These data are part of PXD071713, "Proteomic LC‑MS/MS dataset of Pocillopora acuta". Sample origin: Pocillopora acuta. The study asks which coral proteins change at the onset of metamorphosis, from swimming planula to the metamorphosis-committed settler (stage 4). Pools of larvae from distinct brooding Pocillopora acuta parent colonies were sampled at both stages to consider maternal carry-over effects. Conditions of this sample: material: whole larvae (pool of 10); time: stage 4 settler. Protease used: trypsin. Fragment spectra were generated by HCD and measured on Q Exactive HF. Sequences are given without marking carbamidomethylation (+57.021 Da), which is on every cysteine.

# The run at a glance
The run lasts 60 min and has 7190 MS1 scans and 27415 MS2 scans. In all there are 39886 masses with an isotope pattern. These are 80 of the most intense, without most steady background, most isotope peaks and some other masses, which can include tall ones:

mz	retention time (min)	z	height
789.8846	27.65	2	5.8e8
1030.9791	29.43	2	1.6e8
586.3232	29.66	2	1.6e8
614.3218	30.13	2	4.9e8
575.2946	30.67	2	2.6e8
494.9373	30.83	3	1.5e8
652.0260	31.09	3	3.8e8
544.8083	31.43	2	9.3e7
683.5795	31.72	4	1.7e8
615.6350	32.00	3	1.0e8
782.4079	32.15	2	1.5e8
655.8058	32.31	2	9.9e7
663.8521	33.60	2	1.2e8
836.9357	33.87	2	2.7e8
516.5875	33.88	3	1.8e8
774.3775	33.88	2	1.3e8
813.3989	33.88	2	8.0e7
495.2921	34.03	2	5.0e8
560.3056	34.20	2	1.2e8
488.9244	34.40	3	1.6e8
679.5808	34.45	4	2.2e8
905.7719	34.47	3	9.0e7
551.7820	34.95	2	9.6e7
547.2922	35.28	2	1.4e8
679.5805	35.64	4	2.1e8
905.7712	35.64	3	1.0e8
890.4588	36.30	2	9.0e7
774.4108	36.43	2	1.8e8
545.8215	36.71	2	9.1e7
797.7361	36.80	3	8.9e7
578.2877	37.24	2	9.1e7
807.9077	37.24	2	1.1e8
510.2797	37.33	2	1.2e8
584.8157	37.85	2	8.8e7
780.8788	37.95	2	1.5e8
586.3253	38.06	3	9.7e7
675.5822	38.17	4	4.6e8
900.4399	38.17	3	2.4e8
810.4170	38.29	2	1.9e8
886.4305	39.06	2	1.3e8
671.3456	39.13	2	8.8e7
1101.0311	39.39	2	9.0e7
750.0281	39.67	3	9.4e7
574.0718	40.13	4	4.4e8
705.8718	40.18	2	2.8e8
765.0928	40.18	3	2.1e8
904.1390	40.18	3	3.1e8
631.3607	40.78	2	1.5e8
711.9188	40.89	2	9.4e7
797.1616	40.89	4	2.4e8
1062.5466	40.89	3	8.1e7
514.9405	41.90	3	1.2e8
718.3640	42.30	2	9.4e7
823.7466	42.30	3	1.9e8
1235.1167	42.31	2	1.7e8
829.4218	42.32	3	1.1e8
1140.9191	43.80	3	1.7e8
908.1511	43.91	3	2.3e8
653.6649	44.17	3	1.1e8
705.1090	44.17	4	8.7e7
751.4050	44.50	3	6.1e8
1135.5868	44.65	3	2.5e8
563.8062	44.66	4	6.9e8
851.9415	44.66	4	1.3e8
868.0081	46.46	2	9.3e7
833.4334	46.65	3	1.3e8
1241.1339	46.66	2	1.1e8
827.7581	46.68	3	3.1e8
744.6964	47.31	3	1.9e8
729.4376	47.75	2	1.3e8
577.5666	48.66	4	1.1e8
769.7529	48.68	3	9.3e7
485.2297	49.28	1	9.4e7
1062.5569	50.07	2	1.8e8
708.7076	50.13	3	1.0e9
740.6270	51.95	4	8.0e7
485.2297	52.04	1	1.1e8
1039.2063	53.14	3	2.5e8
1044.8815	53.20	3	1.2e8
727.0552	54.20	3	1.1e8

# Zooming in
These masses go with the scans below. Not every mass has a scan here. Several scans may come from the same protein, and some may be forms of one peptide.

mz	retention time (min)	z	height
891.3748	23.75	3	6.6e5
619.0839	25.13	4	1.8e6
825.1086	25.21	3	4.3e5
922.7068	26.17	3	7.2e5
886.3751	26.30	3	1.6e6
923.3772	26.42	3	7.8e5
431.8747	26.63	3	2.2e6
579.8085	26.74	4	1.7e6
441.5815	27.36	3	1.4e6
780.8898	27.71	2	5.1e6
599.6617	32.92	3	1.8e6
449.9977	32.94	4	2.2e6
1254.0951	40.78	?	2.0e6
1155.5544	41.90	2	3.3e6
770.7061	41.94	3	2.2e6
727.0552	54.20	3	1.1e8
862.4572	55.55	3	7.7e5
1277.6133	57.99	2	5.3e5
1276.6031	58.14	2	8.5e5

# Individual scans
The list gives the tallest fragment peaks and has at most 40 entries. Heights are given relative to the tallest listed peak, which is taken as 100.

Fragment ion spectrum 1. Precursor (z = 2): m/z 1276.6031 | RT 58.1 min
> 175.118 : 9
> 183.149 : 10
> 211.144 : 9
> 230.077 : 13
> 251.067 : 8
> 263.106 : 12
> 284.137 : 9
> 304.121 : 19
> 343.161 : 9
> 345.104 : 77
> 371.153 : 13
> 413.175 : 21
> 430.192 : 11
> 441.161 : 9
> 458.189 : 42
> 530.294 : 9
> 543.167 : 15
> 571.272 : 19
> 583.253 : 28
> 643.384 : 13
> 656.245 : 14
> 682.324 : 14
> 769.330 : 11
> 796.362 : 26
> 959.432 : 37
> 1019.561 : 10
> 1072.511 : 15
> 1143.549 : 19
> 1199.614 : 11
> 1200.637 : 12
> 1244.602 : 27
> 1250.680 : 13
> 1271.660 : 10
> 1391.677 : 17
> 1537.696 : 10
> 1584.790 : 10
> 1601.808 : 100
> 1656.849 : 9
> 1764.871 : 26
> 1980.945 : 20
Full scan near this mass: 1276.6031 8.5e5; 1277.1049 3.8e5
Sequence: DNDLLSEYPLFTAIYNVCFEK with an M+1 precursor
Confidence in the match: almost certain, 99%
Protein: Glycerol-3-phosphate dehydrogenase [NAD(+)] (pdam_00009850, A0A3M6TLH7, Pocillopora damicornis)
Fragment matches:
mz,ion
183.149,int PL-CO
211.144,int PL
230.077,b2+
343.161,int NDL
345.104,b3+
430.192,a4+
441.161,b4-NH3+
458.189,b4+
530.294,int PLFTA
571.272,b5+
583.253,y4+
643.384,int PLFTAI
682.324,y5+
769.330,b7-H2O+
796.362,y6+
959.432,y7+
1072.511,y8+
1143.549,y9+
1244.602,y10+
1391.677,y11+
1584.790,y13-NH3+
1601.808,y13+
1764.871,y14+
1980.945,y16+

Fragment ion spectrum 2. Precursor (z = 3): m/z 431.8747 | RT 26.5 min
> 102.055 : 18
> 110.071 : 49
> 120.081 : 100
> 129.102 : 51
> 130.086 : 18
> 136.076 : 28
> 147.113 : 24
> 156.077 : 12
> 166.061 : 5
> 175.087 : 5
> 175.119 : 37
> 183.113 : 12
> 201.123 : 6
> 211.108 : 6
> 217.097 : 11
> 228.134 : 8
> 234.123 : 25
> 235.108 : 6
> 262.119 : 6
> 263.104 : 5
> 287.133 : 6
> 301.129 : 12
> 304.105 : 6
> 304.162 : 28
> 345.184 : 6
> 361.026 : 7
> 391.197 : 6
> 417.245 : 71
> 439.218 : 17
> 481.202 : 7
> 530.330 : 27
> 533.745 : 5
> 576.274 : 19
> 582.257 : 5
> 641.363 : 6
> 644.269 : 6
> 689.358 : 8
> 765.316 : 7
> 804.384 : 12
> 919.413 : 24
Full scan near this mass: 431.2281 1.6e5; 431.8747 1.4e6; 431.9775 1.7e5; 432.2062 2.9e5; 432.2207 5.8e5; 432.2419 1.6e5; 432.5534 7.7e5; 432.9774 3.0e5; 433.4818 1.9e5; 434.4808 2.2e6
Sequence: INFDDIHYEK
Confidence in the match: almost certain, 99%
Protein: Uncharacterized protein (PMEA_00032719, A0AAU9XZF1, Pocillopora meandrina)
Fragment matches:
mz,ion
102.055,immonium E
110.071,immonium H
120.081,immonium F
129.102,y1-H2O+
130.086,y1-NH3+
136.076,immonium Y
147.113,y1+
211.108,b2-NH3+
228.134,b2+
234.123,int NF-CO
235.108,int FD-CO
262.119,int NF
263.104,int FD
301.129,int HY
345.184,y5++
439.218,y3+
481.202,int DDIH
533.745,y8++
576.274,y4+
582.257,y9-NH3++
689.358,y5+
804.384,y6+
919.413,y7+

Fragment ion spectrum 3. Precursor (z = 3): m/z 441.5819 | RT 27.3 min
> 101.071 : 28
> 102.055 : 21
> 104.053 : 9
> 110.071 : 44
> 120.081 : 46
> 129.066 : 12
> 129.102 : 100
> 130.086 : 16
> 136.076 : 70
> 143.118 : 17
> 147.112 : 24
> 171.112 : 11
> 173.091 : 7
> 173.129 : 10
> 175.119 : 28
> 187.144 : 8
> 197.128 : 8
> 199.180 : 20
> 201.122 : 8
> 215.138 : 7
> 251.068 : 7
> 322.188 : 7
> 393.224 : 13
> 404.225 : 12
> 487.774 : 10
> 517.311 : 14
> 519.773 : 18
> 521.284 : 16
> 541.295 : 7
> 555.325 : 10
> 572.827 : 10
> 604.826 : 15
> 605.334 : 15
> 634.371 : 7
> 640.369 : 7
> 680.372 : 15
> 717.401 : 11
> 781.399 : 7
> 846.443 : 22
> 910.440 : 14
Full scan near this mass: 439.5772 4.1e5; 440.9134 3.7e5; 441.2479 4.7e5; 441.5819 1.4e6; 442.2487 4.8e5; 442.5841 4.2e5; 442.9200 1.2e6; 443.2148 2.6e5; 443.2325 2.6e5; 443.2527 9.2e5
Sequence: IGLKEM[Oxidation]IQFAR with an M+1 precursor
Confidence in the match: almost certain, 99%
Protein: Glycerol-3-phosphate dehydrogenase [NAD(+)] (pdam_00009850, A0A3M6TLH7, Pocillopora damicornis)
Fragment matches:
mz,ion
101.071,immonium Q
102.055,immonium E
104.053,immonium M
120.081,immonium F
143.118,a2+
171.112,b2+
175.119,y1+
393.224,y3+
487.774,y8-CH4SO++
519.773,y8++
521.284,y4+
572.827,y10-CH4SO++
604.826,y10++
634.371,y5+
717.401,y6-CH4SO+
781.399,y6+
846.443,y7-CH4SO+
910.440,y7+

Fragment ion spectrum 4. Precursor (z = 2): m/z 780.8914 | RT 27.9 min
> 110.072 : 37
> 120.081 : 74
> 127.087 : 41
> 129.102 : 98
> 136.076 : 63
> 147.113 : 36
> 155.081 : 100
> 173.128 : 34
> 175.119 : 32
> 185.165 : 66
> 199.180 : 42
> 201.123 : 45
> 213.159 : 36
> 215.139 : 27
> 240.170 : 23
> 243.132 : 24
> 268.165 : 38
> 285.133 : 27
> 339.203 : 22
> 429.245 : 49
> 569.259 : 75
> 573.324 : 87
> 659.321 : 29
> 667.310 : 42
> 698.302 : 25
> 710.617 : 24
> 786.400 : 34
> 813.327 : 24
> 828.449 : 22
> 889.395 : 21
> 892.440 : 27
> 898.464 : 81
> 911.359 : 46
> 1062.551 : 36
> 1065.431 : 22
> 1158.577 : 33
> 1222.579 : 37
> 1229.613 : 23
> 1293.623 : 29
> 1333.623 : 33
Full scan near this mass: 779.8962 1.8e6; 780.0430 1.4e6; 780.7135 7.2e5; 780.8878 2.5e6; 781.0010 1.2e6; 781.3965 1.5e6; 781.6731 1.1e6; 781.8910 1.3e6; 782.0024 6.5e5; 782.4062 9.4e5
Sequence: GPIACGIM[Oxidation]ATPSLEK
Confidence in the match: almost certain, 99%
Protein: cathepsin X (pdam_00019029, A0A3M6T7C2, Pocillopora damicornis)
Fragment matches:
mz,ion
127.087,a2+
129.102,y1-H2O+
147.113,y1+
155.081,b2+
240.170,a3+
268.165,b3+
339.203,b4+
573.324,y5+
828.449,y8-CH4SO+
892.440,y8+
1062.551,y10+
1158.577,y11-CH4SO+
1222.579,y11+
1229.613,y12-CH4SO+
1293.623,y12+

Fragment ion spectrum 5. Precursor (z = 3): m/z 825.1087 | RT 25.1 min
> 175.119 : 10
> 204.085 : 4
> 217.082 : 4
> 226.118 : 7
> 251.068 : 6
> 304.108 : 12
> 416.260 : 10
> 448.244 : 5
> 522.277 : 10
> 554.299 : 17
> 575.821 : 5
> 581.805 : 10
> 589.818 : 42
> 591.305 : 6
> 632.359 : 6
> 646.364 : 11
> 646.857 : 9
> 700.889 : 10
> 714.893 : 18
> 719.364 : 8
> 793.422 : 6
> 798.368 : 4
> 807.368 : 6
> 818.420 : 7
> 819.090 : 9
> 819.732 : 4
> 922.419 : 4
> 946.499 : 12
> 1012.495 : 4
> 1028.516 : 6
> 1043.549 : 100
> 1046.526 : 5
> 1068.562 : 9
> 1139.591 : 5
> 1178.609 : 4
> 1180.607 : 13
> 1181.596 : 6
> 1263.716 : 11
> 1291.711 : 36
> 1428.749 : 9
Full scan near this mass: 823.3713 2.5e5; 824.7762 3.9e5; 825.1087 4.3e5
Sequence: RLEGTHVTVNALHPGAVSTDLQR with an M+2 precursor
Confidence in the match: highly likely, 90%
Protein: Uncharacterized protein (PMEA_00032719, A0AAU9XZF1, Pocillopora meandrina)
Fragment matches:
mz,ion
175.119,y1+
217.082,int TD
226.118,int PGA
416.260,y3+
522.277,y10++
554.299,b10++
581.805,y11-H2O++
589.818,b11++
646.364,b12++
714.893,b13++
719.364,y6+
793.422,b7+
946.499,y9+
1028.516,b20++
1043.549,y10+
1178.609,b11+
1180.607,y11+
1263.716,a12+
1291.711,b12+
1428.749,b13+

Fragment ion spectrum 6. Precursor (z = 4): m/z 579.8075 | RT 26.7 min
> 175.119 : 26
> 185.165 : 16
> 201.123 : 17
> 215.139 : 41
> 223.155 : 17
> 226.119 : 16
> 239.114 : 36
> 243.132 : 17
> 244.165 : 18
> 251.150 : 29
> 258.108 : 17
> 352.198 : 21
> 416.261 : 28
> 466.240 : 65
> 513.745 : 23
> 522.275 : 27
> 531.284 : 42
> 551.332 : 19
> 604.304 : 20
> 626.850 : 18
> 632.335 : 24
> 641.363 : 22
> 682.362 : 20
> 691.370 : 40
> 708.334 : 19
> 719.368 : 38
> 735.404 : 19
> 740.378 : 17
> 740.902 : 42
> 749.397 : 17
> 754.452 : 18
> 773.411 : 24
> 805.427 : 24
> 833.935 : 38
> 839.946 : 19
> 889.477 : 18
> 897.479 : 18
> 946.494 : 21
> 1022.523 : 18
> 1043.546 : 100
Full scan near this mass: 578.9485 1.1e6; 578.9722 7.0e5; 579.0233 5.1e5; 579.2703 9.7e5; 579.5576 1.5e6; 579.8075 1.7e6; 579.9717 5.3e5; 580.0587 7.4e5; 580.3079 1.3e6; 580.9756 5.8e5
Sequence: LEGTHVTVNALHPGAVSTDLQR with an M+1 precursor
Confidence in the match: almost certain, 99%
Protein: Uncharacterized protein (PMEA_00032719, A0AAU9XZF1, Pocillopora meandrina)
Fragment matches:
mz,ion
175.119,y1+
201.123,int VT
215.139,a2+
223.155,int LH-CO
226.119,int PGA
239.114,int TH
243.132,b2+
251.150,int LH
416.261,y3+
522.275,y10++
531.284,y4+
632.335,y5+
719.368,y6+
749.397,b15++
833.935,b17-NH3++
839.946,y16++
889.477,y8+
946.494,y9+
1022.523,b10+
1043.546,y10+

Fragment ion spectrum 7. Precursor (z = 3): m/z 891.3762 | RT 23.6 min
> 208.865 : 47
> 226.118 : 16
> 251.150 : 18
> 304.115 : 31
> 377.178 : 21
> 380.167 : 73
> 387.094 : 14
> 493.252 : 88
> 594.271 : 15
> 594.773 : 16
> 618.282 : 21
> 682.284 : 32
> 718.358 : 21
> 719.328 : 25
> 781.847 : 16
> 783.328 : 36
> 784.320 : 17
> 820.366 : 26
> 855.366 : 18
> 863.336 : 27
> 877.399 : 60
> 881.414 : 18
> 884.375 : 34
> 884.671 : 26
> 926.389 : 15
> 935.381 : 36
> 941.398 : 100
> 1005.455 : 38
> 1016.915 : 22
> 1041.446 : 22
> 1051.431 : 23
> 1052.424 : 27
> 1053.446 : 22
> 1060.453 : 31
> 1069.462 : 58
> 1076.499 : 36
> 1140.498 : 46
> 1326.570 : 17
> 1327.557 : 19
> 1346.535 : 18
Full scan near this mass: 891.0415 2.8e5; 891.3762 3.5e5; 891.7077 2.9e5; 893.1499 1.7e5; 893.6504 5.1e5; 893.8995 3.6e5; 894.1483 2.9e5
Sequence: NQHIPQYCGSCWAQGTTSAM[Oxidation]SDR with an M+1 precursor
Confidence in the match: almost certain, 99%
Protein: cathepsin X (pdam_00019029, A0A3M6T7C2, Pocillopora damicornis)
Fragment matches:
mz,ion
226.118,int PQ
251.150,int HI
377.178,y3+
380.167,b3+
493.252,b4+
618.282,y6-CH4SO+
682.284,y6+
718.358,b6+
719.328,y7-CH4SO+
783.328,y7+
877.399,y9-CH4SO+
881.414,b7+
884.375,y8+
941.398,y9+
1005.455,y10-CH4SO+
1041.446,b8+
1051.431,y10-H2O+
1052.424,y10-NH3+
1069.462,y10+
1076.499,y11-CH4SO+
1140.498,y11+
1326.570,y12+

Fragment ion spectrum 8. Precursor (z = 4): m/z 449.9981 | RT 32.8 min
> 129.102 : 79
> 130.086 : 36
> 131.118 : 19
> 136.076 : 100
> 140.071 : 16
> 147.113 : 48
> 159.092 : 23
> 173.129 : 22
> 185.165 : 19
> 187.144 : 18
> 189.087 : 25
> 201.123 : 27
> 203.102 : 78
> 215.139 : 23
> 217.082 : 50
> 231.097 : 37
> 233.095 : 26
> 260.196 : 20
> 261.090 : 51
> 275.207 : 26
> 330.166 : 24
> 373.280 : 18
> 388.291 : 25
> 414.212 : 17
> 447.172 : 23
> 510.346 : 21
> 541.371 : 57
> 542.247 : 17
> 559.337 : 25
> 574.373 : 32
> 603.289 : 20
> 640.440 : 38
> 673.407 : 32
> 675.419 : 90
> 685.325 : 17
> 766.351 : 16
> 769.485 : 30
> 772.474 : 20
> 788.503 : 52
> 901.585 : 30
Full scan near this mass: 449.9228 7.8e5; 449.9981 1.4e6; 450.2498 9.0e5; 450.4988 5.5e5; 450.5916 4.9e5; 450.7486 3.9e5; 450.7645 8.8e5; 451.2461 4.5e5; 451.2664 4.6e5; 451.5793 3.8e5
Sequence: LQGPHTVYEVYHLLK
Confidence in the match: highly likely, 90%
Protein: Glycerol-3-phosphate dehydrogenase [NAD(+)] (pdam_00009850, A0A3M6TLH7, Pocillopora damicornis)
Fragment matches:
mz,ion
129.102,y1-H2O+
130.086,y1-NH3+
136.076,immonium Y
147.113,y1+
187.144,y3++
260.196,y2+
373.280,y3+
414.212,int YHL
510.346,y4+
673.407,y5+
772.474,y6+
Likely also present: TESEIITWLKK [z=3] - b2+ 231.097, y2+ 275.207, y3+ 388.291, b4+ 447.172, y4+ 574.373, y5+ 675.419, y6+ 788.503, y7+ 901.585

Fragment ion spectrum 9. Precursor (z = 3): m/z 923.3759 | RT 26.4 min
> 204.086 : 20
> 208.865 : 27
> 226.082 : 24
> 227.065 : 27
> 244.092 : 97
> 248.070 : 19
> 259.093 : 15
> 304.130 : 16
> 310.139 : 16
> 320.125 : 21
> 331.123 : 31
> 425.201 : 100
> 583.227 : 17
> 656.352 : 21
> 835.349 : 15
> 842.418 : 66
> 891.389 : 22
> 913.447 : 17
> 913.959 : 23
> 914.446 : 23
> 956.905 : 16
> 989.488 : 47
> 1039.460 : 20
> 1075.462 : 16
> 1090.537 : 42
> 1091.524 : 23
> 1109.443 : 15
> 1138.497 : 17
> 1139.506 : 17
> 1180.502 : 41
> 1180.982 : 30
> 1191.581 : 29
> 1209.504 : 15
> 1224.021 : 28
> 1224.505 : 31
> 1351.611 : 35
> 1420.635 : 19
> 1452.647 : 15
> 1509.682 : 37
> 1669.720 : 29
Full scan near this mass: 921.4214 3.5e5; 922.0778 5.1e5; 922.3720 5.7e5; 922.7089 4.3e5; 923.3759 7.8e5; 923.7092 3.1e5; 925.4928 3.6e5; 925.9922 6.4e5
Sequence: DQSCTDFNQCGTCTTFGECHVIK with an M+3 precursor
Confidence in the match: more likely than not, 75%
Alternatives: DQSCTDFN[Deamidated]QCGTCTTFGECHVIK with an M+2 precursor, less likely, 20%
Protein: cathepsin X (pdam_00019029, A0A3M6T7C2, Pocillopora damicornis)
Fragment matches (top candidate):
mz,ion
226.082,b2-H2O+
227.065,b2-NH3+
244.092,b2+
248.070,int SC
331.123,b3+
656.352,y5+
835.349,y14++
842.418,y7+
989.488,y8+
1090.537,y9+
1191.581,y10+
1351.611,y11+
1452.647,y12+
1509.682,y13+
1669.720,y14+

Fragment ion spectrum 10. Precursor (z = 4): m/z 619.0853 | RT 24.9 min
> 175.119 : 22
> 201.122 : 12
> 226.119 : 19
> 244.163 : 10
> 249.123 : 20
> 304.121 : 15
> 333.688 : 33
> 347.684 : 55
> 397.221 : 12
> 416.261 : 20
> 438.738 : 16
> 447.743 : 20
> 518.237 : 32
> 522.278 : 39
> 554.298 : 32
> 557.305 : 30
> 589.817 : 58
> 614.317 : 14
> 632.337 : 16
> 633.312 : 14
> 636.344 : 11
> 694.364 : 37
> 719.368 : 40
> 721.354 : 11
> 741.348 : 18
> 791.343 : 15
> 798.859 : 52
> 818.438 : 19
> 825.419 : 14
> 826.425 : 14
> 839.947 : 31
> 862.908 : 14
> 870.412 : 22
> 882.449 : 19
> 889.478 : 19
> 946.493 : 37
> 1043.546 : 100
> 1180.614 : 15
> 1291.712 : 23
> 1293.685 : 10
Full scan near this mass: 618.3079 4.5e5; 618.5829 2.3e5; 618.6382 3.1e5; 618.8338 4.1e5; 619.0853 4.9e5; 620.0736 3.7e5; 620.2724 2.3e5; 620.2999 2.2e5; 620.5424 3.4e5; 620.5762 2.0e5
Sequence: RLEGTHVTVNALHPGAVSTDLQR with an M+2 precursor
Confidence in the match: almost certain, 99%
Protein: Uncharacterized protein (PMEA_00032719, A0AAU9XZF1, Pocillopora meandrina)
Fragment matches:
mz,ion
175.119,y1+
201.122,int VT
226.119,int PGA
347.684,b6++
397.221,b7++
416.261,y3+
438.738,b8-H2O++
447.743,b8++
522.278,y10++
554.298,b10++
557.305,b5+
589.817,b11++
632.337,y5+
694.364,b6+
719.368,y6+
818.438,y7+
839.947,y16++
889.478,y8+
946.493,y9+
1043.546,y10+
1180.614,y11+
1291.712,b12+
1293.685,y12+

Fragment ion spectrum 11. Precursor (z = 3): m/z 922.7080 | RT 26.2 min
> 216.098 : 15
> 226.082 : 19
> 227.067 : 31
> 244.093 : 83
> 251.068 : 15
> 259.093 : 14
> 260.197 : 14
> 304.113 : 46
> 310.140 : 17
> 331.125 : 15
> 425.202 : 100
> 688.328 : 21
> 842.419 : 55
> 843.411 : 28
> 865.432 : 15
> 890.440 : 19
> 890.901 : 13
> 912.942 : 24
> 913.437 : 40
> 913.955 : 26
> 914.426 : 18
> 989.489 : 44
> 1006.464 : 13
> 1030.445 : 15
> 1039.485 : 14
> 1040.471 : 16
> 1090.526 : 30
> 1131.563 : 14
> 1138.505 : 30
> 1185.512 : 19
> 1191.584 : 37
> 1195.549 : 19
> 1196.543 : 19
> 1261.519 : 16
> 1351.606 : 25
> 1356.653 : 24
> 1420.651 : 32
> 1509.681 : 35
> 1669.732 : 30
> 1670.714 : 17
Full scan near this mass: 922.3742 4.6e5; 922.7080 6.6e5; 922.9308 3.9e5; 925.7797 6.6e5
Sequence: DQSCTDFNQCGTCTTFGECHVIK with an M+1 precursor
Confidence in the match: highly likely, 85%
Protein: cathepsin X (pdam_00019029, A0A3M6T7C2, Pocillopora damicornis)
Fragment matches:
mz,ion
216.098,a2+
226.082,b2-H2O+
227.067,b2-NH3+
244.093,b2+
260.197,y2+
331.125,b3+
842.419,y7+
989.489,y8+
1090.526,y9+
1191.584,y10+
1261.519,y21++
1351.606,y11+
1509.681,y13+

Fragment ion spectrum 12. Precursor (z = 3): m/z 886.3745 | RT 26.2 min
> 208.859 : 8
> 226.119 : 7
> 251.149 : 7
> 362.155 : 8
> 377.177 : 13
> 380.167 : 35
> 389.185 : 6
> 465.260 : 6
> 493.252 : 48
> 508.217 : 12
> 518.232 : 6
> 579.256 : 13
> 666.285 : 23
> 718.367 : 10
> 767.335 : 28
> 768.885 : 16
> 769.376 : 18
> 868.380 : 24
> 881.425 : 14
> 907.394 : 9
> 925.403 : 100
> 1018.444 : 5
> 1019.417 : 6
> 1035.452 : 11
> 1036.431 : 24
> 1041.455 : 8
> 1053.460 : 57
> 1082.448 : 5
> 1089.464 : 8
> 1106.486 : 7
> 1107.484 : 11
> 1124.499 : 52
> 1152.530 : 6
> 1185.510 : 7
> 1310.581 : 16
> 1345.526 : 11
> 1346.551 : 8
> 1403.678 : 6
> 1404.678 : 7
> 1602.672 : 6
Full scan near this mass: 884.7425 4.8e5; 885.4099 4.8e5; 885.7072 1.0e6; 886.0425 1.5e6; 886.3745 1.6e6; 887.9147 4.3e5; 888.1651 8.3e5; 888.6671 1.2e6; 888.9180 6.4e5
Sequence: NQHIPQYCGSCWAQGTTSAMSDR with an M+2 precursor
Confidence in the match: almost certain, 99%
Protein: cathepsin X (pdam_00019029, A0A3M6T7C2, Pocillopora damicornis)
Fragment matches:
mz,ion
226.119,int PQ
251.149,int HI
362.155,b3-H2O+
377.177,y3+
380.167,b3+
465.260,a4+
493.252,b4+
508.217,y4+
518.232,y10-H2O++
579.256,y5+
666.285,y6+
718.367,b6+
767.335,y7+
868.380,y8+
881.425,b7+
907.394,y9-H2O+
925.403,y9+
1035.452,y10-H2O+
1036.431,y10-NH3+
1041.455,b8+
1053.460,y10+
1106.486,y11-H2O+
1107.484,y11-H2O+ M+1
1124.499,y11+
1185.510,b10+
1310.581,y12+
1345.526,b11+

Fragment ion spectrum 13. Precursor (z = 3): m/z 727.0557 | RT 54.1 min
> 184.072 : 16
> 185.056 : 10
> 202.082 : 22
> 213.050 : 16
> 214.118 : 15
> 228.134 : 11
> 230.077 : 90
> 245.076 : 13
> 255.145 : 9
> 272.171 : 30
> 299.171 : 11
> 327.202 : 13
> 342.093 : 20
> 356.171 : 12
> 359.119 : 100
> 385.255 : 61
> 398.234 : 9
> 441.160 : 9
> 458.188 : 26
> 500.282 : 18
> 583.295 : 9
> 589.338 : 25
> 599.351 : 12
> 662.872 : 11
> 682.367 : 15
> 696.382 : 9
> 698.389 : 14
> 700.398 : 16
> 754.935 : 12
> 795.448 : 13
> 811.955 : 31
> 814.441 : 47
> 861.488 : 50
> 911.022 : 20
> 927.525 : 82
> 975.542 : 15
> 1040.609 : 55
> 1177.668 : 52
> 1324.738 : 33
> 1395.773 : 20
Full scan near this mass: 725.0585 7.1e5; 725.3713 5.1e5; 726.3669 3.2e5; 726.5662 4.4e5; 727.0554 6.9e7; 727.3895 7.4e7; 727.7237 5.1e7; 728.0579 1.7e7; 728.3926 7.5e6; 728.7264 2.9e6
Sequence: unassigned

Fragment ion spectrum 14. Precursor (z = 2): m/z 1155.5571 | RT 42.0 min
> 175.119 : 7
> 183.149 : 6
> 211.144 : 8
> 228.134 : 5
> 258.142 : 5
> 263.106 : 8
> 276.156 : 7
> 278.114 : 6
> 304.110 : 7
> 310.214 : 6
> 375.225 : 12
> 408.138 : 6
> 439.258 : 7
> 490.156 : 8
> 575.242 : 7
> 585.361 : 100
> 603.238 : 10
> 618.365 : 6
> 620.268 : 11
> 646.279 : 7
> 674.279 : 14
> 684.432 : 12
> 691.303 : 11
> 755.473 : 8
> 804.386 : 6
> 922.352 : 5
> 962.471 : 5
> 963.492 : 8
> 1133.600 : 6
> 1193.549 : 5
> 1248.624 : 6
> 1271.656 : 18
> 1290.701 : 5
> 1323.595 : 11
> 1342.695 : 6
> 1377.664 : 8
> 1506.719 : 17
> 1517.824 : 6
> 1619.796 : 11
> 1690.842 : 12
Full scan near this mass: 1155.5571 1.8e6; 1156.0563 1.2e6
Sequence: GGDYNLAIEEDCAFAVPIVEK
Confidence in the match: highly likely, 90%
Protein: cathepsin X (pdam_00019029, A0A3M6T7C2, Pocillopora damicornis)
Fragment matches:
mz,ion
183.149,int PI-CO
211.144,int PI
228.134,int NL
258.142,y2-H2O+
276.156,y2+
278.114,int YN
310.214,int VPI
375.225,y3+
439.258,int PIVE
490.156,b5-NH3+
585.361,y5+
603.238,b6-NH3+
620.268,b6+
674.279,b7-NH3+
684.432,y6+
691.303,b7+
755.473,y7+
804.386,b8+
1133.600,y10+
1248.624,y11+
1377.664,y12+
1506.719,y13+
1619.796,y14+
1690.842,y15+

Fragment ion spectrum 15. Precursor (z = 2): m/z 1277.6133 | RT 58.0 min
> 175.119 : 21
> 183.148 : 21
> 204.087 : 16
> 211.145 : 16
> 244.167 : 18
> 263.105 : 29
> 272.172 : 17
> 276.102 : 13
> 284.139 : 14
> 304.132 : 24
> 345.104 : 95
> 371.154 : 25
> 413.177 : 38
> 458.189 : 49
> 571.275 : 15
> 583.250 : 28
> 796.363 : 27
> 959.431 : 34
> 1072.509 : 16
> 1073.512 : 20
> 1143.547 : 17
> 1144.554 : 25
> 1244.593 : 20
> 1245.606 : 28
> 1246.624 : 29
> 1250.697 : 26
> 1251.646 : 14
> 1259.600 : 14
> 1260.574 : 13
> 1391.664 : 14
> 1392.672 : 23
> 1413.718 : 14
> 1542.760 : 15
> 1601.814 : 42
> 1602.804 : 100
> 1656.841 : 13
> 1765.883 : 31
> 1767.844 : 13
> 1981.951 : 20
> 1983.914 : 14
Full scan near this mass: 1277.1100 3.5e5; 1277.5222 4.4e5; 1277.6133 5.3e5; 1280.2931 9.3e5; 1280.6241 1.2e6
Sequence: DNDLLSEYPLFTAIYNVCFEK with an M+3 precursor
Confidence in the match: almost certain, 99%
Protein: Glycerol-3-phosphate dehydrogenase [NAD(+)] (pdam_00009850, A0A3M6TLH7, Pocillopora damicornis)
Fragment matches:
mz,ion
345.104,b3+
458.189,b4+
571.275,b5+
583.250,y4+
796.363,y6+
959.431,y7+
1072.509,y8+
1073.512,y8+ M+1
1143.547,y9+
1144.554,y9+ M+1
1244.593,y10+
1245.606,y10+ M+1
1391.664,y11+
1392.672,y11+ M+1
1601.814,y13+
1602.804,y13+ M+1

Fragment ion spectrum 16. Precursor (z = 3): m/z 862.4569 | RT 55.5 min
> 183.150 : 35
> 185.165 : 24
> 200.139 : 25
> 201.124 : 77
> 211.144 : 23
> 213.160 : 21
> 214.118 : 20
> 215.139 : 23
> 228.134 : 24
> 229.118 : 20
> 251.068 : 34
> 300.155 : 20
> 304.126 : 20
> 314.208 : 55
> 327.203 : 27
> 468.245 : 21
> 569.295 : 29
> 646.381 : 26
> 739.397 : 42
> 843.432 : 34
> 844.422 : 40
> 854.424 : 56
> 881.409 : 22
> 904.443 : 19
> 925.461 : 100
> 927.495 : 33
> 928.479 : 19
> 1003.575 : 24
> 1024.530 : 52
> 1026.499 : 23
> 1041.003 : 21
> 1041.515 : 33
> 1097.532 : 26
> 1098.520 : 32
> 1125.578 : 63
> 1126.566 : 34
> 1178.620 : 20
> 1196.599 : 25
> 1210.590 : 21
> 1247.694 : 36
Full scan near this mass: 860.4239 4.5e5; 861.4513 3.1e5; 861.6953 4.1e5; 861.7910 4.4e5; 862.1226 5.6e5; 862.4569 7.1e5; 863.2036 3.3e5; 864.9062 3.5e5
Sequence: SILVNIFGGIVNCATVADGITSAYK with an M+2 precursor
Confidence in the match: highly likely, 85%
Protein: Succinate--CoA ligase [GDP-forming] subunit beta, mitochondrial (pdam_00001415, A0A3M6V3V3, Pocillopora damicornis)
Fragment matches:
mz,ion
185.165,int LV-CO
200.139,int NI-CO
201.124,b2+
213.160,int LV
214.118,int VN
215.139,int IT
228.134,int NI
314.208,b3+
327.203,int LVN
468.245,y4+
569.295,y5+
739.397,y7+
854.424,y8+
925.461,y9+
1024.530,y10+
1125.578,y11+
1126.566,y22-H2O++

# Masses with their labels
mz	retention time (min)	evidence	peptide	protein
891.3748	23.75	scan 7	NQHIPQYCGSCWAQGTTSAM[Oxidation]SDR with an M+1 precursor	cathepsin X (A0A3M6T7C2)
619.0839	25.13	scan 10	RLEGTHVTVNALHPGAVSTDLQR with an M+2 precursor	Uncharacterized protein (A0AAU9XZF1)
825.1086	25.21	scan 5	RLEGTHVTVNALHPGAVSTDLQR with an M+2 precursor	Uncharacterized protein (A0AAU9XZF1)
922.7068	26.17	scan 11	DQSCTDFNQCGTCTTFGECHVIK with an M+1 precursor	cathepsin X (A0A3M6T7C2)
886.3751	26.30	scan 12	NQHIPQYCGSCWAQGTTSAMSDR with an M+2 precursor	cathepsin X (A0A3M6T7C2)
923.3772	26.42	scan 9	DQSCTDFNQCGTCTTFGECHVIK with an M+3 precursor (uncertain)	cathepsin X (A0A3M6T7C2)
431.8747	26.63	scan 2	INFDDIHYEK	Uncharacterized protein (A0AAU9XZF1)
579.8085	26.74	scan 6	LEGTHVTVNALHPGAVSTDLQR with an M+1 precursor	Uncharacterized protein (A0AAU9XZF1)
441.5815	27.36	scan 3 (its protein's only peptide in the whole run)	IGLKEM[Oxidation]IQFAR with an M+1 precursor	Glycerol-3-phosphate dehydrogenase [NAD(+)] (A0A3M6TLH7) (rests on one peptide)
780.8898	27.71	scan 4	GPIACGIM[Oxidation]ATPSLEK	cathepsin X (A0A3M6T7C2)
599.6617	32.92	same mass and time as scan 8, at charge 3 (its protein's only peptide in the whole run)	LQGPHTVYEVYHLLK	Glycerol-3-phosphate dehydrogenase [NAD(+)] (A0A3M6TLH7) (rests on one peptide)
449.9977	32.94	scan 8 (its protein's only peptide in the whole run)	LQGPHTVYEVYHLLK	Glycerol-3-phosphate dehydrogenase [NAD(+)] (A0A3M6TLH7) (rests on one peptide)
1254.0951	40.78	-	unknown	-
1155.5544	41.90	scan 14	GGDYNLAIEEDCAFAVPIVEK	cathepsin X (A0A3M6T7C2)
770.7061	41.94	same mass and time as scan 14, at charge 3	GGDYNLAIEEDCAFAVPIVEK	cathepsin X (A0A3M6T7C2)
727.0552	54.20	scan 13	unknown	-
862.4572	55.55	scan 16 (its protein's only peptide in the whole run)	SILVNIFGGIVNCATVADGITSAYK with an M+2 precursor	Succinate--CoA ligase [GDP-forming] subunit beta, mitochondrial (A0A3M6V3V3) (rests on one peptide)
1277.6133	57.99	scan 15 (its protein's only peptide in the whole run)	DNDLLSEYPLFTAIYNVCFEK with an M+3 precursor	Glycerol-3-phosphate dehydrogenase [NAD(+)] (A0A3M6TLH7) (rests on one peptide)
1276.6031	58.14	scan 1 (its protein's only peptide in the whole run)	DNDLLSEYPLFTAIYNVCFEK with an M+1 precursor	Glycerol-3-phosphate dehydrogenase [NAD(+)] (A0A3M6TLH7) (rests on one peptide)

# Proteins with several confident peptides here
- Scans 1, 3, 8 and 15: 3 peptides of Glycerol-3-phosphate dehydrogenase [NAD(+)] (pdam_00009850, A0A3M6TLH7, Pocillopora damicornis). These scans cover residues 97-107 and 162-197 of its 211 residues.
- Scans 2, 5, 6 and 10: 3 peptides of Uncharacterized protein (PMEA_00032719, A0AAU9XZF1, Pocillopora meandrina). These scans cover residues 181-190 and 215-237 of its 462 residues.
- Scans 4, 7, 9, 11, 12 and 14: 4 peptides of cathepsin X (pdam_00019029, A0A3M6T7C2, Pocillopora damicornis). These scans cover residues 76-98, 155-177, 204-218 and 279-299 of its 299 residues.